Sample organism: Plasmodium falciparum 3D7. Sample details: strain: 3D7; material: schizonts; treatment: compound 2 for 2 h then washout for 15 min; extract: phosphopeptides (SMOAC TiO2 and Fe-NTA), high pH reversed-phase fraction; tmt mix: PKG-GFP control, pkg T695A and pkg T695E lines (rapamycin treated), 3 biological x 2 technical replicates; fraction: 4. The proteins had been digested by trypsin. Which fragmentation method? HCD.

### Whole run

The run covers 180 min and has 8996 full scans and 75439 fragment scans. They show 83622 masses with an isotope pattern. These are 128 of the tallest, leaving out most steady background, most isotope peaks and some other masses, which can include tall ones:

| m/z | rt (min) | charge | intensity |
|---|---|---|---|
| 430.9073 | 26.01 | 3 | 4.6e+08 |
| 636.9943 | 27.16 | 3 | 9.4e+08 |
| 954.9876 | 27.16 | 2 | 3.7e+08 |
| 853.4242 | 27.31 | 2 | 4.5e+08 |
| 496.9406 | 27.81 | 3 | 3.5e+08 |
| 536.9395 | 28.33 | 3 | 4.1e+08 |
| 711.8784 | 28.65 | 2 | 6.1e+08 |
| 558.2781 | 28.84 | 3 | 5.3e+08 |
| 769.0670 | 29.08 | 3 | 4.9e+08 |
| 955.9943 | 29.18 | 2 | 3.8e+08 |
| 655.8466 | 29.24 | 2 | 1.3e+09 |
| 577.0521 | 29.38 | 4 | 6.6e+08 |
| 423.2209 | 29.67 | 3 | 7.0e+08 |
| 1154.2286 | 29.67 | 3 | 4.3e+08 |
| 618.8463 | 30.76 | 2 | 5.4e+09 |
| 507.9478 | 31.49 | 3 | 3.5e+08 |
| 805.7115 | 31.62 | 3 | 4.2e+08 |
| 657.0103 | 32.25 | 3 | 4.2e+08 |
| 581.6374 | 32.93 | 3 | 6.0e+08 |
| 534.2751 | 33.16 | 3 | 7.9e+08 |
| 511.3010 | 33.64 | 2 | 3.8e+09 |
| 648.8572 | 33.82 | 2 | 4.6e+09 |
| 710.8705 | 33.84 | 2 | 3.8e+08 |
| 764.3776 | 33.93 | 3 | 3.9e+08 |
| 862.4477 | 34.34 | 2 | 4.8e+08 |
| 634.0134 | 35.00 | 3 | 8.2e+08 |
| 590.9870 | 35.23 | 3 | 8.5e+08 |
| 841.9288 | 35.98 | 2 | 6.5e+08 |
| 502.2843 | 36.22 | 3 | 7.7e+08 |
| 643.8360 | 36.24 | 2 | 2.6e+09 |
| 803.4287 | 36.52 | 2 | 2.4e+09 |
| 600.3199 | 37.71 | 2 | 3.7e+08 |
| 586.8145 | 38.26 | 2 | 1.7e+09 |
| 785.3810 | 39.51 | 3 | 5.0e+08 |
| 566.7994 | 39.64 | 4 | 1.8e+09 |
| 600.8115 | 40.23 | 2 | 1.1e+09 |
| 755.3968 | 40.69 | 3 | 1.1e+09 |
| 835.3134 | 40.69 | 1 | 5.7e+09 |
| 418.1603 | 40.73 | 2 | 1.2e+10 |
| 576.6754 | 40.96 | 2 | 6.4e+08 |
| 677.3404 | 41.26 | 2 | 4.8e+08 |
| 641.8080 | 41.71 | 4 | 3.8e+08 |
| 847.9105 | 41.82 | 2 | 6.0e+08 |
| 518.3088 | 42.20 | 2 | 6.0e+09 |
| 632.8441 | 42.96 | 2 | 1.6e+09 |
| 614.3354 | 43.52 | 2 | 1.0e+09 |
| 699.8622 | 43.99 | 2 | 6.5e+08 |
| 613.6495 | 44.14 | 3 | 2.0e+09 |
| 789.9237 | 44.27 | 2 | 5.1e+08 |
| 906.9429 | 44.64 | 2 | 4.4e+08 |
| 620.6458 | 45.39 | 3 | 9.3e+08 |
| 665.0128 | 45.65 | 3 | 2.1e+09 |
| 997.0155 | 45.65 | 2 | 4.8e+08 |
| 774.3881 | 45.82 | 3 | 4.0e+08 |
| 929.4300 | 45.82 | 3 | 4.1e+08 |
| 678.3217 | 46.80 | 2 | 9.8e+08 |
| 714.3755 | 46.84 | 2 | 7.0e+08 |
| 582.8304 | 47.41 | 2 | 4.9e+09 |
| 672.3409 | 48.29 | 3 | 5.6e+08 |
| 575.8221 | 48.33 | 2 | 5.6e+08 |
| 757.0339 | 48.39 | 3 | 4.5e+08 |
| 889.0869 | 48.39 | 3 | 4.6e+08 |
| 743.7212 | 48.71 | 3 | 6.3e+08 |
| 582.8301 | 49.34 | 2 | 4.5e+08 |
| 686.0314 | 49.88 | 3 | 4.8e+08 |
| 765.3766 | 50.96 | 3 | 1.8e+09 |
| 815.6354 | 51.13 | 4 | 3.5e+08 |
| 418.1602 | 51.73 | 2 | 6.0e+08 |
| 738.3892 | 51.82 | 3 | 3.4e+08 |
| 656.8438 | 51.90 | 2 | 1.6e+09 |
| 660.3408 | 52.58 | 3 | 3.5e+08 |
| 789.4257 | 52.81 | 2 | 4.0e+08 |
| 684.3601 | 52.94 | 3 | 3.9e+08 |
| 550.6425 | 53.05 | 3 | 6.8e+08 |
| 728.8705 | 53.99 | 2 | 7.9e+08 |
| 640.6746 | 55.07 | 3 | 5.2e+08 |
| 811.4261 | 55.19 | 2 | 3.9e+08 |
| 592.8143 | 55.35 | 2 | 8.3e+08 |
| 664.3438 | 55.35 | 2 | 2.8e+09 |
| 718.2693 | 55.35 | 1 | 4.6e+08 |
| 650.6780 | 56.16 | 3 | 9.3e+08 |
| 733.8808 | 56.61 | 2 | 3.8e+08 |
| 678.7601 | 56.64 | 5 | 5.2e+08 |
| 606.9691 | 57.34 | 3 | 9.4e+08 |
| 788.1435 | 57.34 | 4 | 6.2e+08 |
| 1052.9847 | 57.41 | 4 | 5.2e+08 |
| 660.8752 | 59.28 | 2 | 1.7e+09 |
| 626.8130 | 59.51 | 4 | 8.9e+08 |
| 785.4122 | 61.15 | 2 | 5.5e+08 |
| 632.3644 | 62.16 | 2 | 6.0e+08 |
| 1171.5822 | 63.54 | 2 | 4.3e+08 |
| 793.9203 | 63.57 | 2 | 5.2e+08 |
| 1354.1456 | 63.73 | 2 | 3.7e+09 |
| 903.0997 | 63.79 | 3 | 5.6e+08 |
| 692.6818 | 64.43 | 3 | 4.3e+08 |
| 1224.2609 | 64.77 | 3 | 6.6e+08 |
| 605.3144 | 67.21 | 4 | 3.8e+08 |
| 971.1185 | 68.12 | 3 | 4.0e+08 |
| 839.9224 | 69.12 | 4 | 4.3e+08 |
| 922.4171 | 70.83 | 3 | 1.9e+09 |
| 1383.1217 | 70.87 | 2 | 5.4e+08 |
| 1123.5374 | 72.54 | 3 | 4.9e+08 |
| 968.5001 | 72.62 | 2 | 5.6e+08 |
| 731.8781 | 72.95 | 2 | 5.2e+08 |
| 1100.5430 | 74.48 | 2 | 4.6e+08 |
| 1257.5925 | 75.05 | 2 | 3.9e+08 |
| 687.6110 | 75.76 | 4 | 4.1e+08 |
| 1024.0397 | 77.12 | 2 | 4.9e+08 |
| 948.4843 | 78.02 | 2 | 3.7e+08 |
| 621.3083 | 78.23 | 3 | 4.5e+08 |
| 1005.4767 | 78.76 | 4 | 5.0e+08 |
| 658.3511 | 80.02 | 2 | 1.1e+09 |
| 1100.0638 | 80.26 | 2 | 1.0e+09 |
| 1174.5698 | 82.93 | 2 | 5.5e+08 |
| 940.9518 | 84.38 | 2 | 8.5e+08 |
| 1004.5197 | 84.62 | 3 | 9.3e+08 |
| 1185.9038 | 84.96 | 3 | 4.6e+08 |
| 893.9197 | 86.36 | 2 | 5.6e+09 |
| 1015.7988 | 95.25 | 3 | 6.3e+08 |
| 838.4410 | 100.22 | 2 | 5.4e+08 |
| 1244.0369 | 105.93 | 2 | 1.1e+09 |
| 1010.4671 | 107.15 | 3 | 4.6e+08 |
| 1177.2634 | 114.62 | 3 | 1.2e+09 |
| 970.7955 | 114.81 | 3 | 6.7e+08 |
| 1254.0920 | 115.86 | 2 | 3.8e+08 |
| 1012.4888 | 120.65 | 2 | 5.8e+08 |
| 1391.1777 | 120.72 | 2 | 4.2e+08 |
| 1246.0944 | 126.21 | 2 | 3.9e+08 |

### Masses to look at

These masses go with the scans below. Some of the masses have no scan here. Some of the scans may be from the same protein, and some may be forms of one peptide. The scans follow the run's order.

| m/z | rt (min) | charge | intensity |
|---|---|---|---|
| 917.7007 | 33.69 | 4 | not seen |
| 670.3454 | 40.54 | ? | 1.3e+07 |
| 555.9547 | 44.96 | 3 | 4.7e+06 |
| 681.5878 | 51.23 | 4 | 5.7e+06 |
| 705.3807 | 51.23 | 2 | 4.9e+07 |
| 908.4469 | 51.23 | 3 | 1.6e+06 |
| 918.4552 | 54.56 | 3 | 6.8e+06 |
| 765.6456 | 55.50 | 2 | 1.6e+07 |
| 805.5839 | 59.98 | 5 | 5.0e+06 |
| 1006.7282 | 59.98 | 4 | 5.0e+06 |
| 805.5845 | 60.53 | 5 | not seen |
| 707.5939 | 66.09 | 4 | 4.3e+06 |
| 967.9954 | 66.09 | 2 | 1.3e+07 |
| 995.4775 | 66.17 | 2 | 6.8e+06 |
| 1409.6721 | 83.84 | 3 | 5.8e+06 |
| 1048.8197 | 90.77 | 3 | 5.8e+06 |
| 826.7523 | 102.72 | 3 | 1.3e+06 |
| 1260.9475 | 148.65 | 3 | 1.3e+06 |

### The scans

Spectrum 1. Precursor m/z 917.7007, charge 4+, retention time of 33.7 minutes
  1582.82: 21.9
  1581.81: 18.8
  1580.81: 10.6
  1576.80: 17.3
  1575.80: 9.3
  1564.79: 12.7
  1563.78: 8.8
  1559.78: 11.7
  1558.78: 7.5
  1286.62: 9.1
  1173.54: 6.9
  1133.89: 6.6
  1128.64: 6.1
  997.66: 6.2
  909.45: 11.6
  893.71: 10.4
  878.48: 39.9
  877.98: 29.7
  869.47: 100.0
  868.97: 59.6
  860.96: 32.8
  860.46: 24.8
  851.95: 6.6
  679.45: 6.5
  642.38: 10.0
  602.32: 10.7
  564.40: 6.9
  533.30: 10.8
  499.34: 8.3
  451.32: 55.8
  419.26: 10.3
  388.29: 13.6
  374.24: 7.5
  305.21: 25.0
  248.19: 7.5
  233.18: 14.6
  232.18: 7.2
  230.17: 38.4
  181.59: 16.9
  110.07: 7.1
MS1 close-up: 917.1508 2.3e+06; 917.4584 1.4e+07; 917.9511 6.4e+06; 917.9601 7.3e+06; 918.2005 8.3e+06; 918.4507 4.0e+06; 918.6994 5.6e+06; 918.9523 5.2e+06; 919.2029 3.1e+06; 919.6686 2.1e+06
Ranked matches: unassigned

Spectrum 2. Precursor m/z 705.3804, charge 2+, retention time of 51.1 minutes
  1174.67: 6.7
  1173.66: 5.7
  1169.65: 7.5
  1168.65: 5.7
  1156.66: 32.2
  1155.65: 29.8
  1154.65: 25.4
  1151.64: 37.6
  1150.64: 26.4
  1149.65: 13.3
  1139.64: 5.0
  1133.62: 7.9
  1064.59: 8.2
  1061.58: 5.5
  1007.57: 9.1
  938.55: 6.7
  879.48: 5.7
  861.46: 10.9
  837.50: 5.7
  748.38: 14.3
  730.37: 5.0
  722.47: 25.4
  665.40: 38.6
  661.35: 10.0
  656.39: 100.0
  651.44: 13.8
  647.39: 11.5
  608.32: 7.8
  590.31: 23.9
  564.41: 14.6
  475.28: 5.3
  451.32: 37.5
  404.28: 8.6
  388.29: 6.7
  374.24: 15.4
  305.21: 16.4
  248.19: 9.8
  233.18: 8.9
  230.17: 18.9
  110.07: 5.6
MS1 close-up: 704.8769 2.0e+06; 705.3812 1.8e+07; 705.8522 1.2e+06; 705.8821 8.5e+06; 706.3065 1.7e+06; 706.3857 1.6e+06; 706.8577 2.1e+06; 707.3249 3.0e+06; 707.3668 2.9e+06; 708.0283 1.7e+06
Ranked matches:
1) [+304.2071]-S[+79.9663]TDASLK[+304.2071]: near certain, 99%
Protein: Acyl-CoA synthetase (PF3D7_0215300, O96232)
Peak assignments: 305.21: tag ion, 451.32: y1, 475.28: b2-H3PO4, 564.41: y2, 590.31: b3-H3PO4, 651.44: y3, 656.39: p-H3PO4++, 661.35: b4-H3PO4, 722.47: y4, 748.38: b5-H3PO4, 837.50: y5, 861.46: b6-H3PO4, 938.55: y6

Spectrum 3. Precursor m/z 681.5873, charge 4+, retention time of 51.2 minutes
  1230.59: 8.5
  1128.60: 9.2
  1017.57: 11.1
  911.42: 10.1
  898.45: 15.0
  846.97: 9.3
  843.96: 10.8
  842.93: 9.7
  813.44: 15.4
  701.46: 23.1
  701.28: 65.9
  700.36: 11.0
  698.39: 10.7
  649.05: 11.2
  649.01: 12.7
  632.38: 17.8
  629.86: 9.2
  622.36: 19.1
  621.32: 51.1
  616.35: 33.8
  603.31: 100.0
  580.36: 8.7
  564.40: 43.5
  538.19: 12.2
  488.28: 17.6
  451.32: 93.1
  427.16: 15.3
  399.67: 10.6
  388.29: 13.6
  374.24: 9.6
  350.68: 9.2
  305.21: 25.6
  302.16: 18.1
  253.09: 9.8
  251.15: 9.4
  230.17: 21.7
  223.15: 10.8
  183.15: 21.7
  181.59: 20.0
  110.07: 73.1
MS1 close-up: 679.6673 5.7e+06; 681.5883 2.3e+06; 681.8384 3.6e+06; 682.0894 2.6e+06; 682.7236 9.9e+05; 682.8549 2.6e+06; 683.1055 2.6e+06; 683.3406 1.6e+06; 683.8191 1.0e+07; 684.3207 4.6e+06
Ranked matches:
1) [+304.2071]-S[+79.9663]NDPIQSSDHIQSNDHIK[+304.2071]: near certain, 99%
Protein: GYF domain-containing protein, putative (PF3D7_1312100, Q8IEK0)
Peak assignments: 110.07: immonium H, 223.15: int(HI-CO), 251.15: int(HI), 253.09: int(DH), 305.21: tag ion, 427.16: int(SSDH), 451.32: y1, 488.28: b2-H3PO4, 564.40: y2, 603.31: b3-H3PO4, 629.86: y8++, 698.39: y9++, 700.36: b4-H3PO4, 701.28: b3, 701.46: y3, 813.44: b5-H3PO4, 842.93: y12++, 898.45: y13-NH3++, 911.42: b5, 1017.57: y6, 1128.60: y7-NH3, 1230.59: b9-H3PO4

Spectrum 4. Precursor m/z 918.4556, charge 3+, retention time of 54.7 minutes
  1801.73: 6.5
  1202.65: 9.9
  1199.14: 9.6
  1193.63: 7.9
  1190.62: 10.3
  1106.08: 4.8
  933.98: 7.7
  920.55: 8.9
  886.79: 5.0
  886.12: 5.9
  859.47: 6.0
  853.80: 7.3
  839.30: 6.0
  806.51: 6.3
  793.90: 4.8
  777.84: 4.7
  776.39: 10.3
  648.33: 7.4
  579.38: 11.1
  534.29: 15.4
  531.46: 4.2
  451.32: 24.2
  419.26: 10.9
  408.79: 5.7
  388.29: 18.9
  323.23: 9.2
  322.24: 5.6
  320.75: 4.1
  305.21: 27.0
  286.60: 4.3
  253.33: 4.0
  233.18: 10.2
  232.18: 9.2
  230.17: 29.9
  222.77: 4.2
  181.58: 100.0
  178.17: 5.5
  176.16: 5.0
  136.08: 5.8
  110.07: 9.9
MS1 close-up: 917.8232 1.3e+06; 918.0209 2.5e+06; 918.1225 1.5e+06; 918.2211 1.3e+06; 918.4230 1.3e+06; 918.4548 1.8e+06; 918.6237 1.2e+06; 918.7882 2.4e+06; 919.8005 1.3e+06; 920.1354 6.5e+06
Ranked matches:
1) [+304.2071]-NDNQY[+79.9663]S[+79.9663]NK[+304.2071]TNNIQK[+304.2071]: toss-up, 50%
2) [+304.2071]-NDNQYS[+79.9663]NK[+304.2071]T[+79.9663]NNIQK[+304.2071]: long shot, 30%
3) [+304.2071]-NDNQY[+79.9663]SNK[+304.2071]T[+79.9663]NNIQK[+304.2071]: long shot, 15%
The doubt is over which residue is modified.
Protein: GYF domain-containing protein, putative (PF3D7_1312100, Q8IEK0)
Peak assignments (top candidate): 136.08: immonium Y, 305.21: tag ion, 419.26: b1, 451.32: y1, 534.29: b2, 579.38: y2, 648.33: b3, 776.39: b4, 806.51: y4, 920.55: y5

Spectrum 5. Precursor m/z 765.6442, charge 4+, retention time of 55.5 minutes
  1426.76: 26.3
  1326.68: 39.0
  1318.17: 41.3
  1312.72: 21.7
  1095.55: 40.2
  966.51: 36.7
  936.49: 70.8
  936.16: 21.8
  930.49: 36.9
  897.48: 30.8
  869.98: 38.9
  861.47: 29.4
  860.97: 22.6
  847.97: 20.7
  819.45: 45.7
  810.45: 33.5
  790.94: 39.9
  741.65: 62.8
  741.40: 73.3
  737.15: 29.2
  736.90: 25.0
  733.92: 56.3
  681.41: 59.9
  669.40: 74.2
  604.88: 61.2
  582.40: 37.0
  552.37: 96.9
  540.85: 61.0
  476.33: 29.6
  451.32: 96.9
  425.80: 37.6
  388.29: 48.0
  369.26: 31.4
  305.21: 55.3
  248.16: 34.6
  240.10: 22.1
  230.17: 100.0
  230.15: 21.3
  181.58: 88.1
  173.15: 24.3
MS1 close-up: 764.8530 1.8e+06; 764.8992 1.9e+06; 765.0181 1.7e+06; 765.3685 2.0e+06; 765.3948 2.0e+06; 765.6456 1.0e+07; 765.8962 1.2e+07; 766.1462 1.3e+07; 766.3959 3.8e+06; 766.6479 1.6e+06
Ranked matches: no reliable match

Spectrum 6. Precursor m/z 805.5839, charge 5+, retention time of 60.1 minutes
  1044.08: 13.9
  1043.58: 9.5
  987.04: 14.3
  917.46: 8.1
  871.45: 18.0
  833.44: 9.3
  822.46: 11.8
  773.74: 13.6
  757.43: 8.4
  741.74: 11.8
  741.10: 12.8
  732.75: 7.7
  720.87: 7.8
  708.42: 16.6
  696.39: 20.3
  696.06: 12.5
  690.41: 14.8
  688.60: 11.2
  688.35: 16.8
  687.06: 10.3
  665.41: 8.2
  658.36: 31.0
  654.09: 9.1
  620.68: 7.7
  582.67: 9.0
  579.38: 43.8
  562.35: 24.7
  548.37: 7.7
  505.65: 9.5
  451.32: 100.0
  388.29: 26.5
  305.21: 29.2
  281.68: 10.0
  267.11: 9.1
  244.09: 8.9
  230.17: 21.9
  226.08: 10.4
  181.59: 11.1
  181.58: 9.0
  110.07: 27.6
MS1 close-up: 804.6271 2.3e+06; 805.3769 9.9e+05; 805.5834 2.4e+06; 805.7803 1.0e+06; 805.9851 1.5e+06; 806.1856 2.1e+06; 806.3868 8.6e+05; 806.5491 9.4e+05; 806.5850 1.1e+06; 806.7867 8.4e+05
Ranked matches:
1) [+304.2071]-TK[+304.2071]K[+304.2071]EDDDNNIHC[+57.0215]NNS[+79.9663]S[+79.9663]QENEQK[+304.2071]: very likely, 85%
Protein: Splicing factor 1 (PF3D7_1321700, Q8IE99)
Peak assignments: 110.07: immonium H, 226.08: int(EN-H2O), 244.09: int(EN), 281.68: y2-NH3++, 305.21: tag ion, 451.32: y1, 505.65: b5+++, 562.35: y2-NH3, 579.38: y2, 658.36: b9+++, 690.41: y3-H2O, 696.06: b10+++, 696.39: b10+++ isotope, 708.42: y3, 741.74: b11+++, 822.46: y4, 987.04: b9++, 1043.58: b10++, 1044.08: b10++ isotope

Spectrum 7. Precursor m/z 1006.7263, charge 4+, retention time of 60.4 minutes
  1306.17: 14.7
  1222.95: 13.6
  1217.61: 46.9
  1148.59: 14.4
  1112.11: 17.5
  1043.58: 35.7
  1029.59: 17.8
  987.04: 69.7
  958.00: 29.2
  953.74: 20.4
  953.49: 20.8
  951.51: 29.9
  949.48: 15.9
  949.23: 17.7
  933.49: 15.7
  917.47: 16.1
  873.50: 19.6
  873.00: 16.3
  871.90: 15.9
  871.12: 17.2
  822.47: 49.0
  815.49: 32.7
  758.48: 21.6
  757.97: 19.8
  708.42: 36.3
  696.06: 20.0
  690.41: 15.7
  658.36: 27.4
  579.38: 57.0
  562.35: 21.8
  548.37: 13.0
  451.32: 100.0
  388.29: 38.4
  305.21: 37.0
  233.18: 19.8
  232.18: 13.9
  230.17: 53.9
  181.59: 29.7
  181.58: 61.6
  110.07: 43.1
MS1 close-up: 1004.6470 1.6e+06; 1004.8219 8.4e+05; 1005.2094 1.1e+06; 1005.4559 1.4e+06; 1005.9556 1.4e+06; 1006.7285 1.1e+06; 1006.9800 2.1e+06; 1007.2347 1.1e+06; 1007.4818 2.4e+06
The same neutral mass as scan 6, in a different charge state and at about the same time. Recurring here: scan 6's b9++, b9+++, b10++, b10+++, y1, y2, y3 and y4.
Ranked matches:
1) [+304.2071]-TK[+304.2071]K[+304.2071]EDDDNNIHC[+57.0215]NNS[+79.9663]S[+79.9663]QENEQK[+304.2071]: near certain, 99%
Protein: Splicing factor 1 (PF3D7_1321700, Q8IE99)
Peak assignments: 110.07: immonium H, 305.21: tag ion, 451.32: y1, 562.35: y2-NH3, 579.38: y2, 658.36: b9+++, 690.41: y3-H2O, 696.06: b10+++, 708.42: y3, 757.97: b5++, 758.48: b5++ isotope, 815.49: b6++, 822.47: y4, 871.12: b14+++, 873.00: b7++, 873.50: b7++ isotope, 933.49: y5-H2O, 951.51: y5, 987.04: b9++, 1043.58: b10++, 1112.11: b11++, 1148.59: y7-H3PO4, 1306.17: b14++

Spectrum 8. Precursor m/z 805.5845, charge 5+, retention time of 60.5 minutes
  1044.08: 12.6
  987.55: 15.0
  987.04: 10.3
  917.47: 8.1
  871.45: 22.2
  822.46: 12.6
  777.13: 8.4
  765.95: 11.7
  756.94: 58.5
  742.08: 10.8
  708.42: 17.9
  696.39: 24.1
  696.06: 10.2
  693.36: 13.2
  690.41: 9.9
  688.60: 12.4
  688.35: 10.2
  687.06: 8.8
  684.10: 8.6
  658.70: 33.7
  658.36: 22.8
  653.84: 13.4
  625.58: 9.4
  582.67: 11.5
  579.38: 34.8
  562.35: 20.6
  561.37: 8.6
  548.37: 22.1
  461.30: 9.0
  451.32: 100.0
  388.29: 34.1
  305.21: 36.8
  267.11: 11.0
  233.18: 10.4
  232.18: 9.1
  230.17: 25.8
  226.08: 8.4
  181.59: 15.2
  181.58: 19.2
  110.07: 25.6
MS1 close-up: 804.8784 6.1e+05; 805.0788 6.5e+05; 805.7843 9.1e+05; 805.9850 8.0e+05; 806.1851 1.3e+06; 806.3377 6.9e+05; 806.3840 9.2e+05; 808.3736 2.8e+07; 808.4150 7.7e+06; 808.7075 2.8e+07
Same precursor as scan 6 and at about the same time. Recurring here: scan 6's b9++, b9+++, b10+++, y1, y2, y3 and y4.
Ranked matches:
1) [+304.2071]-TK[+304.2071]K[+304.2071]EDDDNNIHC[+57.0215]NNS[+79.9663]S[+79.9663]QENEQK[+304.2071]: likely, 75%
2) [+304.2071]-T[+79.9663]K[+304.2071]K[+304.2071]EDDDNNIHC[+57.0215]NNSS[+79.9663]QENEQK[+304.2071]: long shot, 5%
3) [+304.2071]-T[+79.9663]K[+304.2071]K[+304.2071]EDDDNNIHC[+57.0215]NNS[+79.9663]SQENEQK[+304.2071]: long shot, 5%
The doubt is over which residue is modified.
Protein: Splicing factor 1 (PF3D7_1321700, Q8IE99)
Peak assignments (top candidate): 110.07: immonium H, 305.21: tag ion, 451.32: y1, 561.37: y2-H2O, 562.35: y2-NH3, 579.38: y2, 658.36: b9+++, 658.70: b9+++ isotope, 690.41: y3-H2O, 696.06: b10+++, 696.39: b10+++ isotope, 708.42: y3, 822.46: y4, 987.04: b9++, 987.55: b9++ isotope

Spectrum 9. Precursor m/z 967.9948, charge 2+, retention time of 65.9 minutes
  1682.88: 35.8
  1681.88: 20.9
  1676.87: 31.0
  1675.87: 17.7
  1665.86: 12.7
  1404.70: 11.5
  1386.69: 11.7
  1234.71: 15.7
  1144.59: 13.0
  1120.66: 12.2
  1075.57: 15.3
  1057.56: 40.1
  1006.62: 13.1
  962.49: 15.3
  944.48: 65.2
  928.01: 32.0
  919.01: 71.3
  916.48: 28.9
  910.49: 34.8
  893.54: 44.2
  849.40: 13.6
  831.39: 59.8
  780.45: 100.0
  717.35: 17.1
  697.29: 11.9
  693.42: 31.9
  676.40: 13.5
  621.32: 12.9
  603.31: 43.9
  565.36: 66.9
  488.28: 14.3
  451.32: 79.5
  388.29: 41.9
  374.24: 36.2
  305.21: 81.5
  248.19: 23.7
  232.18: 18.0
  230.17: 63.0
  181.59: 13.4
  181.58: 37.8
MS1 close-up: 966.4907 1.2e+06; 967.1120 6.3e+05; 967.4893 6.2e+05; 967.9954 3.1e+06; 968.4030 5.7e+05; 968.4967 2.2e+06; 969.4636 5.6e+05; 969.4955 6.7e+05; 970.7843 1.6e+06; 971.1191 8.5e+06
Ranked matches:
1) [+304.2071]-S[+79.9663]NDNNLLSQNK[+304.2071]: near certain, 99%
Protein: GYF domain-containing protein, putative (PF3D7_1312100, Q8IEK0)
Peak assignments: 305.21: tag ion, 451.32: y1, 488.28: b2-H3PO4, 565.36: y2, 603.31: b3-H3PO4, 676.40: y3-NH3, 693.42: y3, 717.35: b4-H3PO4, 780.45: y4, 831.39: b5-H3PO4, 893.54: y5, 919.01: p-H3PO4++, 944.48: b6-H3PO4, 1006.62: y6, 1057.56: b7-H3PO4, 1120.66: y7, 1144.59: b8-H3PO4, 1234.71: y8, 1386.69: b10-H3PO4

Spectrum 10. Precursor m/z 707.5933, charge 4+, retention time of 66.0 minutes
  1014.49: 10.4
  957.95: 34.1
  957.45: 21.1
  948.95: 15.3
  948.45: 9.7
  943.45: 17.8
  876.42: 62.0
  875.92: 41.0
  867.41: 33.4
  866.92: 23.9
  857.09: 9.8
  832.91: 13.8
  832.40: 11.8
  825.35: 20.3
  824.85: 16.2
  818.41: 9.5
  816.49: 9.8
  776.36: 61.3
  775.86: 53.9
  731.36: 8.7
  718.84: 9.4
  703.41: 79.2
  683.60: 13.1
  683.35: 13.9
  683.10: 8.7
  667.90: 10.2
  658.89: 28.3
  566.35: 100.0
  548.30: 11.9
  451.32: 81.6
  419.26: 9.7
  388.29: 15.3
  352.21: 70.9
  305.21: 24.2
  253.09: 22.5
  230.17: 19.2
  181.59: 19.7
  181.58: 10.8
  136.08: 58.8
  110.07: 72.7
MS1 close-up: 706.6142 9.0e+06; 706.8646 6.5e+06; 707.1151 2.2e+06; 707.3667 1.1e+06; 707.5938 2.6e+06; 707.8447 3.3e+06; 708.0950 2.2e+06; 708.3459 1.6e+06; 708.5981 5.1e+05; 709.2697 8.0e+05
Ranked matches:
1) [+304.2071]-NENS[+79.9663]FDRSEANISYIHDK[+304.2071]: likely, 75%
2) [+304.2071]-NENSFDRS[+79.9663]EANISYIHDK[+304.2071]: long shot, 20%
The doubt is over which residue is modified.
Protein: GYF domain-containing protein, putative (PF3D7_1312100, Q8IEK0)
Peak assignments (top candidate): 110.07: immonium H, 136.08: immonium Y, 253.09: int(HD), 305.21: tag ion, 352.21: y3++, 419.26: b1, 451.32: y1, 548.30: b2, 566.35: y2, 683.10: p-H3PO4++++, 683.35: p-H3PO4++++ isotope, 683.60: p-H3PO4++++ 2nd isotope, 703.41: y3, 718.84: b10-H3PO4++, 731.36: b4-H3PO4, 775.86: b11-H3PO4++, 776.36: b11-H3PO4++ isotope, 816.49: y4, 824.85: b11++, 825.35: b11++ isotope, 832.40: b12-H3PO4++, 832.91: b12-H3PO4++ isotope, 875.92: b13-H3PO4++, 876.42: b13-H3PO4++ isotope, 957.45: b14-H3PO4++, 957.95: b14-H3PO4++ isotope

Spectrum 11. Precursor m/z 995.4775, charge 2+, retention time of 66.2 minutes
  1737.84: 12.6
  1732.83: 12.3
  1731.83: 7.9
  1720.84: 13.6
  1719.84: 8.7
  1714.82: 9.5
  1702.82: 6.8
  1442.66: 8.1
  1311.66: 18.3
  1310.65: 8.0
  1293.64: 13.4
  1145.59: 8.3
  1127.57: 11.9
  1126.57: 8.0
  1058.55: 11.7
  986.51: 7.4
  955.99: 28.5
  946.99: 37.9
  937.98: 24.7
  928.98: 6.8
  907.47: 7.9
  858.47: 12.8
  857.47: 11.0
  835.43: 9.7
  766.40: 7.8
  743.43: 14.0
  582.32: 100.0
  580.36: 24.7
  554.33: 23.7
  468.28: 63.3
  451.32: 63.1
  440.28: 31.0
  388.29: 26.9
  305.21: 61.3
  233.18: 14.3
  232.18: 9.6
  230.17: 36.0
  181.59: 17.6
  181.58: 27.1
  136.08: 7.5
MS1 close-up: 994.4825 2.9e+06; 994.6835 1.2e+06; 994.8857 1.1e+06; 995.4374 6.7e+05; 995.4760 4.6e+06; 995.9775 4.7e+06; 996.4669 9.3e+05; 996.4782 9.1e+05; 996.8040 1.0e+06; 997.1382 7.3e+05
Ranked matches:
1) [+304.2071]-YNPSS[+79.9663]AENYEK[+304.2071]: near certain, 98%
Protein: GYF domain-containing protein, putative (PF3D7_1312100, Q8IEK0)
Peak assignments: 136.08: immonium Y, 305.21: tag ion, 440.28: a1, 451.32: y1, 468.28: b1, 554.33: a2, 580.36: y2, 582.32: b2, 743.43: y3, 766.40: b4, 835.43: b5-H3PO4, 857.47: y4, 986.51: y5, 1126.57: y7-H3PO4, 1310.65: y9-H3PO4

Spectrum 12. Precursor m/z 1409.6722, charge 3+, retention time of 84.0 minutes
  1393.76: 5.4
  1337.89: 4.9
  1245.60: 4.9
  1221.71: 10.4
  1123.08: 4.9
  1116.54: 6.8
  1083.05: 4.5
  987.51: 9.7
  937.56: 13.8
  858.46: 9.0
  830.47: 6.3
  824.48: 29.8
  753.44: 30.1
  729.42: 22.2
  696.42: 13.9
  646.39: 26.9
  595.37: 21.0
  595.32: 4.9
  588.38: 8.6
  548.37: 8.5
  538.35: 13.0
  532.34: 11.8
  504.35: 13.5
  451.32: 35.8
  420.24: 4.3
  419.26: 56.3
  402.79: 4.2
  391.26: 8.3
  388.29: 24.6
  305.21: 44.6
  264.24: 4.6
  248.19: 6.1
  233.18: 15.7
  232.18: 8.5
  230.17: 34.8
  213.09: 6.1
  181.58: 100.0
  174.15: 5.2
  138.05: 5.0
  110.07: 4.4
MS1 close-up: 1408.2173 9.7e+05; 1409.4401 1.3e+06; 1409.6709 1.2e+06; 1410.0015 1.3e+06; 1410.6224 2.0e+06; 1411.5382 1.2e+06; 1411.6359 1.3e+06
Ranked matches:
1) [+304.2071]-NINT[+79.9663]EEEEQDNEK[+304.2071]IDNDDGDGGGLIAGTGSK[+304.2071]: near certain, 99%
Protein: Splicing factor 1 (PF3D7_1321700, Q8IE99)
Peak assignments: 305.21: tag ion, 391.26: a1, 419.26: b1, 451.32: y1, 504.35: a2, 532.34: b2, 538.35: y2, 595.37: y3, 646.39: b3, 696.42: y4, 729.42: b4-H3PO4, 753.44: y5, 824.48: y6, 858.46: b5-H3PO4, 937.56: y7, 987.51: b6-H3PO4, 1116.54: b7-H3PO4, 1221.71: y11, 1393.76: y13

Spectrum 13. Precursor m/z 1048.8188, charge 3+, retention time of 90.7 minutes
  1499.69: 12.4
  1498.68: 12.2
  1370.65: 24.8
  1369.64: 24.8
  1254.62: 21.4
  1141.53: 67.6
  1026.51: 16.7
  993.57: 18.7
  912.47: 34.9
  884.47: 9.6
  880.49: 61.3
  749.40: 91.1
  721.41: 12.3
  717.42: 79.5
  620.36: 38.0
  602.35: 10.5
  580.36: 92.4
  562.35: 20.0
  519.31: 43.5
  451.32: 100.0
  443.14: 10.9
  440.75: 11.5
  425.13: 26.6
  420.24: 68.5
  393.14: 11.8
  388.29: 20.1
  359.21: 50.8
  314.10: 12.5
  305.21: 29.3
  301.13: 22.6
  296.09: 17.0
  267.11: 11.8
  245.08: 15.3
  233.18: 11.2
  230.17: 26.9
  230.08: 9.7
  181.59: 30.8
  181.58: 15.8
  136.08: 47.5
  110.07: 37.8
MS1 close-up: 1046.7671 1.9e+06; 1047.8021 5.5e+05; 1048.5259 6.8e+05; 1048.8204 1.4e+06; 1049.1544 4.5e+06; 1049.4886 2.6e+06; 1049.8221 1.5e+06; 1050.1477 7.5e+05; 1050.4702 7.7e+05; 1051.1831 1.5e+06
Ranked matches:
1) [+304.2071]-DVTEYNDIDEES[+79.9663]DEIIYHEK[+304.2071]: near certain, 99%
Protein: Uncharacterized protein (PF3D7_0615000, C6KSZ1)
Peak assignments: 110.07: immonium H, 136.08: immonium Y, 230.08: int(ND), 245.08: int(DE), 267.11: int(HE), 301.13: int(YH), 305.21: tag ion, 359.21: y3++, 393.14: int(YND), 420.24: b1, 440.75: y4++, 451.32: y1, 519.31: b2, 562.35: y2-H2O, 580.36: y2, 602.35: b3-H2O, 620.36: b3, 717.42: y3, 721.41: a4, 749.40: b4, 880.49: y4, 884.47: a5, 912.47: b5, 993.57: y5, 1026.51: b6, 1141.53: b7, 1254.62: b8, 1369.64: b9, 1370.65: b9 isotope, 1498.68: b10, 1499.69: b10 isotope

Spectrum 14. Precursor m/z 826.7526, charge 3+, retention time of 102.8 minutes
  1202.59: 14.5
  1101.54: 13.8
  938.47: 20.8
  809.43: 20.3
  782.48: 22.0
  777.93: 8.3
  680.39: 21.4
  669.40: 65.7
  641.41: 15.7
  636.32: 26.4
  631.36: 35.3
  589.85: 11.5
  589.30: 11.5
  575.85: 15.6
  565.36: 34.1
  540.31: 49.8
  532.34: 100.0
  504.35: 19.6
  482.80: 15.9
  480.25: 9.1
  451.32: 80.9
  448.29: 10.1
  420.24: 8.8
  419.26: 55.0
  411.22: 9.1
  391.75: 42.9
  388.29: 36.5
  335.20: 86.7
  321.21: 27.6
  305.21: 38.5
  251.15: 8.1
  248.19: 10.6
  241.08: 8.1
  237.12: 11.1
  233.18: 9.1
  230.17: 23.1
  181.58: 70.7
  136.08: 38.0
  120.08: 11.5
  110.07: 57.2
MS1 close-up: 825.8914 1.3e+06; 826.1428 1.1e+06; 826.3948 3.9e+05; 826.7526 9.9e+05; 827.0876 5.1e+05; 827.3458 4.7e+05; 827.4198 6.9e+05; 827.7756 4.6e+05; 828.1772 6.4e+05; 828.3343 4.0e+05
Ranked matches:
1) [+304.2071]-NIHILS[+79.9663]DVTYEEDNK[+304.2071]: near certain, 99%
Protein: GYF domain-containing protein, putative (PF3D7_1312100, Q8IEK0)
Peak assignments: 110.07: immonium H, 136.08: immonium Y, 251.15: int(IH), 305.21: tag ion, 335.20: b3++, 391.75: b4++, 419.26: b1, 448.29: b5++, 451.32: y1, 482.80: b6-H3PO4++, 504.35: a2, 532.34: b2, 540.31: b7-H3PO4++, 565.36: y2, 589.30: b7++, 589.85: b8-H3PO4++, 641.41: a3, 669.40: b3, 680.39: y3, 782.48: b4, 809.43: y4, 938.47: y5, 1101.54: y6, 1202.59: y7

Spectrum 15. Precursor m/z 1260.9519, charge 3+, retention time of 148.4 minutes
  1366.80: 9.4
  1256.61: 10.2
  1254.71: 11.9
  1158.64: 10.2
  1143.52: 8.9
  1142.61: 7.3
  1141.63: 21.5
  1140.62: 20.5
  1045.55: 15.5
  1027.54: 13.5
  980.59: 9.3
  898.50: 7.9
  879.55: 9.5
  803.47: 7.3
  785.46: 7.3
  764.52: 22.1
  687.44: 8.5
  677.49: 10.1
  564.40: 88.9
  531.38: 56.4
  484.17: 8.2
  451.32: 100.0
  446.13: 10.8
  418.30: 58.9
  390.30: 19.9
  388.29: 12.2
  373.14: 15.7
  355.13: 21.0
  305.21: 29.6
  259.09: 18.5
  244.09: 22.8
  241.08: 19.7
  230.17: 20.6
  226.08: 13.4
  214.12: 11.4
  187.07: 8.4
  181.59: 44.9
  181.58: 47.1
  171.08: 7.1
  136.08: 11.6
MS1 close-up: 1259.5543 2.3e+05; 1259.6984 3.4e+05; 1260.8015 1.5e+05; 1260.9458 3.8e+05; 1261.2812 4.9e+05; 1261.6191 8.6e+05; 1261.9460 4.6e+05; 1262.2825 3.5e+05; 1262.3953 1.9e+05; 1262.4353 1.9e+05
Ranked matches:
1) [+304.2071]-IISS[+79.9663]DNELGEENEEEENVIIC[+57.0215]TDSILK[+304.2071]: likely, 75%
2) [+304.2071]-IIS[+79.9663]SDNELGEENEEEENVIIC[+57.0215]TDSILK[+304.2071]: long shot, 20%
The doubt is over which residue is modified.
Protein: Uncharacterized protein (PF3D7_0615000, C6KSZ1)
Peak assignments (top candidate): 187.07: int(GE), 214.12: int(NV), 226.08: int(NE-H2O), 241.08: int(EE-H2O), 244.09: int(NE), 259.09: int(EE), 305.21: tag ion, 355.13: int(EEN-H2O), 373.14: int(EEN), 390.30: a1, 418.30: b1, 451.32: y1, 531.38: b2, 564.40: y2, 677.49: y3, 687.44: b4-H3PO4, 764.52: y4, 879.55: y5, 980.59: y6, 1045.55: b7-H3PO4, 1140.62: y7, 1141.63: y7 isotope, 1143.52: b7, 1158.64: b8-H3PO4, 1256.61: b8, 1366.80: y9

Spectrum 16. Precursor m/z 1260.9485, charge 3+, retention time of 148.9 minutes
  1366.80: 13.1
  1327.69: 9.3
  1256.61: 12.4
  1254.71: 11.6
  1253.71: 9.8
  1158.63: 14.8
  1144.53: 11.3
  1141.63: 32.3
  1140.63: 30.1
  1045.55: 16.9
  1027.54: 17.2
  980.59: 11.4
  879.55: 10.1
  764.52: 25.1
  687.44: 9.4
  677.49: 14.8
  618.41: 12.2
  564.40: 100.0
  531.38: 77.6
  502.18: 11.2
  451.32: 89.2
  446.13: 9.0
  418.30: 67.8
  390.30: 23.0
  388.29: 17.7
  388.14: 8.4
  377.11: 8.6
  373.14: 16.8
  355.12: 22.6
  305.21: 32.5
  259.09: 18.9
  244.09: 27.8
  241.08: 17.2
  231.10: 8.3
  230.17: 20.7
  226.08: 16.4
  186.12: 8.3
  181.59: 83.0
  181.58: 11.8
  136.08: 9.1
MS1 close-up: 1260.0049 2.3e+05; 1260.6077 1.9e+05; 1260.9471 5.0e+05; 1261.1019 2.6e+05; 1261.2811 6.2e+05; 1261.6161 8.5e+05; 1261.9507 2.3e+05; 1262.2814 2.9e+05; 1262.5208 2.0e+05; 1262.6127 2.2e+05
Ranked matches:
1) [+304.2071]-IISS[+79.9663]DNELGEENEEEENVIIC[+57.0215]TDSILK[+304.2071]: near certain, 98%
Protein: Uncharacterized protein (PF3D7_0615000, C6KSZ1)
Peak assignments: 226.08: int(NE-H2O), 231.10: int(EE-CO), 241.08: int(EE-H2O), 244.09: int(NE), 259.09: int(EE), 305.21: tag ion, 355.12: int(EEN-H2O), 373.14: int(EEN), 377.11: int(C[+57.0215]TD), 388.14: int(EEE), 390.30: a1, 418.30: b1, 451.32: y1, 502.18: int(EENE), 531.38: b2, 564.40: y2, 618.41: b3, 677.49: y3, 687.44: b4-H3PO4, 764.52: y4, 879.55: y5, 980.59: y6, 1045.55: b7-H3PO4, 1140.63: y7, 1141.63: y7 isotope, 1158.63: b8-H3PO4, 1253.71: y8, 1254.71: y8 isotope, 1256.61: b8, 1366.80: y9

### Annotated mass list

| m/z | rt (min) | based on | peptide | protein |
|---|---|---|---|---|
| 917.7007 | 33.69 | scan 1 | unlabelled | - |
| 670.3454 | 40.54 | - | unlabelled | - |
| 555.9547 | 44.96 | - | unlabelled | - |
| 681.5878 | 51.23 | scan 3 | [+304.2071]-S[+79.9663]NDPIQSSDHIQSNDHIK[+304.2071] | GYF domain-containing protein, putative (Q8IEK0) |
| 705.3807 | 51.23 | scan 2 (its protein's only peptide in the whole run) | [+304.2071]-S[+79.9663]TDASLK[+304.2071] | Acyl-CoA synthetase (O96232) (rests on one peptide) |
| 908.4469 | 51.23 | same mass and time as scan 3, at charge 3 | [+304.2071]-S[+79.9663]NDPIQSSDHIQSNDHIK[+304.2071] | GYF domain-containing protein, putative (Q8IEK0) |
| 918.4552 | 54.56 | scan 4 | [+304.2071]-NDNQY[+79.9663]S[+79.9663]NK[+304.2071]TNNIQK[+304.2071] (site uncertain) | GYF domain-containing protein, putative (Q8IEK0) |
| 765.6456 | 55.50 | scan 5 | unlabelled | - |
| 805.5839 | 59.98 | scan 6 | [+304.2071]-TK[+304.2071]K[+304.2071]EDDDNNIHC[+57.0215]NNS[+79.9663]S[+79.9663]QENEQK[+304.2071] | Splicing factor 1 (Q8IE99) |
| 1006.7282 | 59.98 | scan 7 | [+304.2071]-TK[+304.2071]K[+304.2071]EDDDNNIHC[+57.0215]NNS[+79.9663]S[+79.9663]QENEQK[+304.2071] | Splicing factor 1 (Q8IE99) |
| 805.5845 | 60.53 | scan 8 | [+304.2071]-TK[+304.2071]K[+304.2071]EDDDNNIHC[+57.0215]NNS[+79.9663]S[+79.9663]QENEQK[+304.2071] (site uncertain) | Splicing factor 1 (Q8IE99) |
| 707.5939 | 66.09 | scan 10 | [+304.2071]-NENS[+79.9663]FDRSEANISYIHDK[+304.2071] (site uncertain) | GYF domain-containing protein, putative (Q8IEK0) |
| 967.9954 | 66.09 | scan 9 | [+304.2071]-S[+79.9663]NDNNLLSQNK[+304.2071] | GYF domain-containing protein, putative (Q8IEK0) |
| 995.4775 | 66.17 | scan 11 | [+304.2071]-YNPSS[+79.9663]AENYEK[+304.2071] | GYF domain-containing protein, putative (Q8IEK0) |
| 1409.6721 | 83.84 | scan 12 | [+304.2071]-NINT[+79.9663]EEEEQDNEK[+304.2071]IDNDDGDGGGLIAGTGSK[+304.2071] | Splicing factor 1 (Q8IE99) |
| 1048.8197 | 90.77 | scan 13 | [+304.2071]-DVTEYNDIDEES[+79.9663]DEIIYHEK[+304.2071] | Uncharacterized protein (C6KSZ1) |
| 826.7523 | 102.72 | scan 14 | [+304.2071]-NIHILS[+79.9663]DVTYEEDNK[+304.2071] | GYF domain-containing protein, putative (Q8IEK0) |
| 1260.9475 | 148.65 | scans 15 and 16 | [+304.2071]-IISS[+79.9663]DNELGEENEEEENVIIC[+57.0215]TDSILK[+304.2071] | Uncharacterized protein (C6KSZ1) |

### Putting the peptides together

- Scans 3, 4, 9, 10, 11 and 14: 6 peptides of GYF domain-containing protein, putative (PF3D7_1312100, Q8IEK0). These scans cover residues 238-266, 647-661, 736-753, 920-930 and 1201-1214 of its 1333 residues.
- Scans 6, 7, 8 and 12: 2 peptides of Splicing factor 1 (PF3D7_1321700, Q8IE99). These scans cover residues 200-221 and 690-720 of its 864 residues.
- Scans 13, 15 and 16: 2 peptides of Uncharacterized protein (PF3D7_0615000, C6KSZ1). These scans cover residues 50-69 and 91-117 of its 146 residues.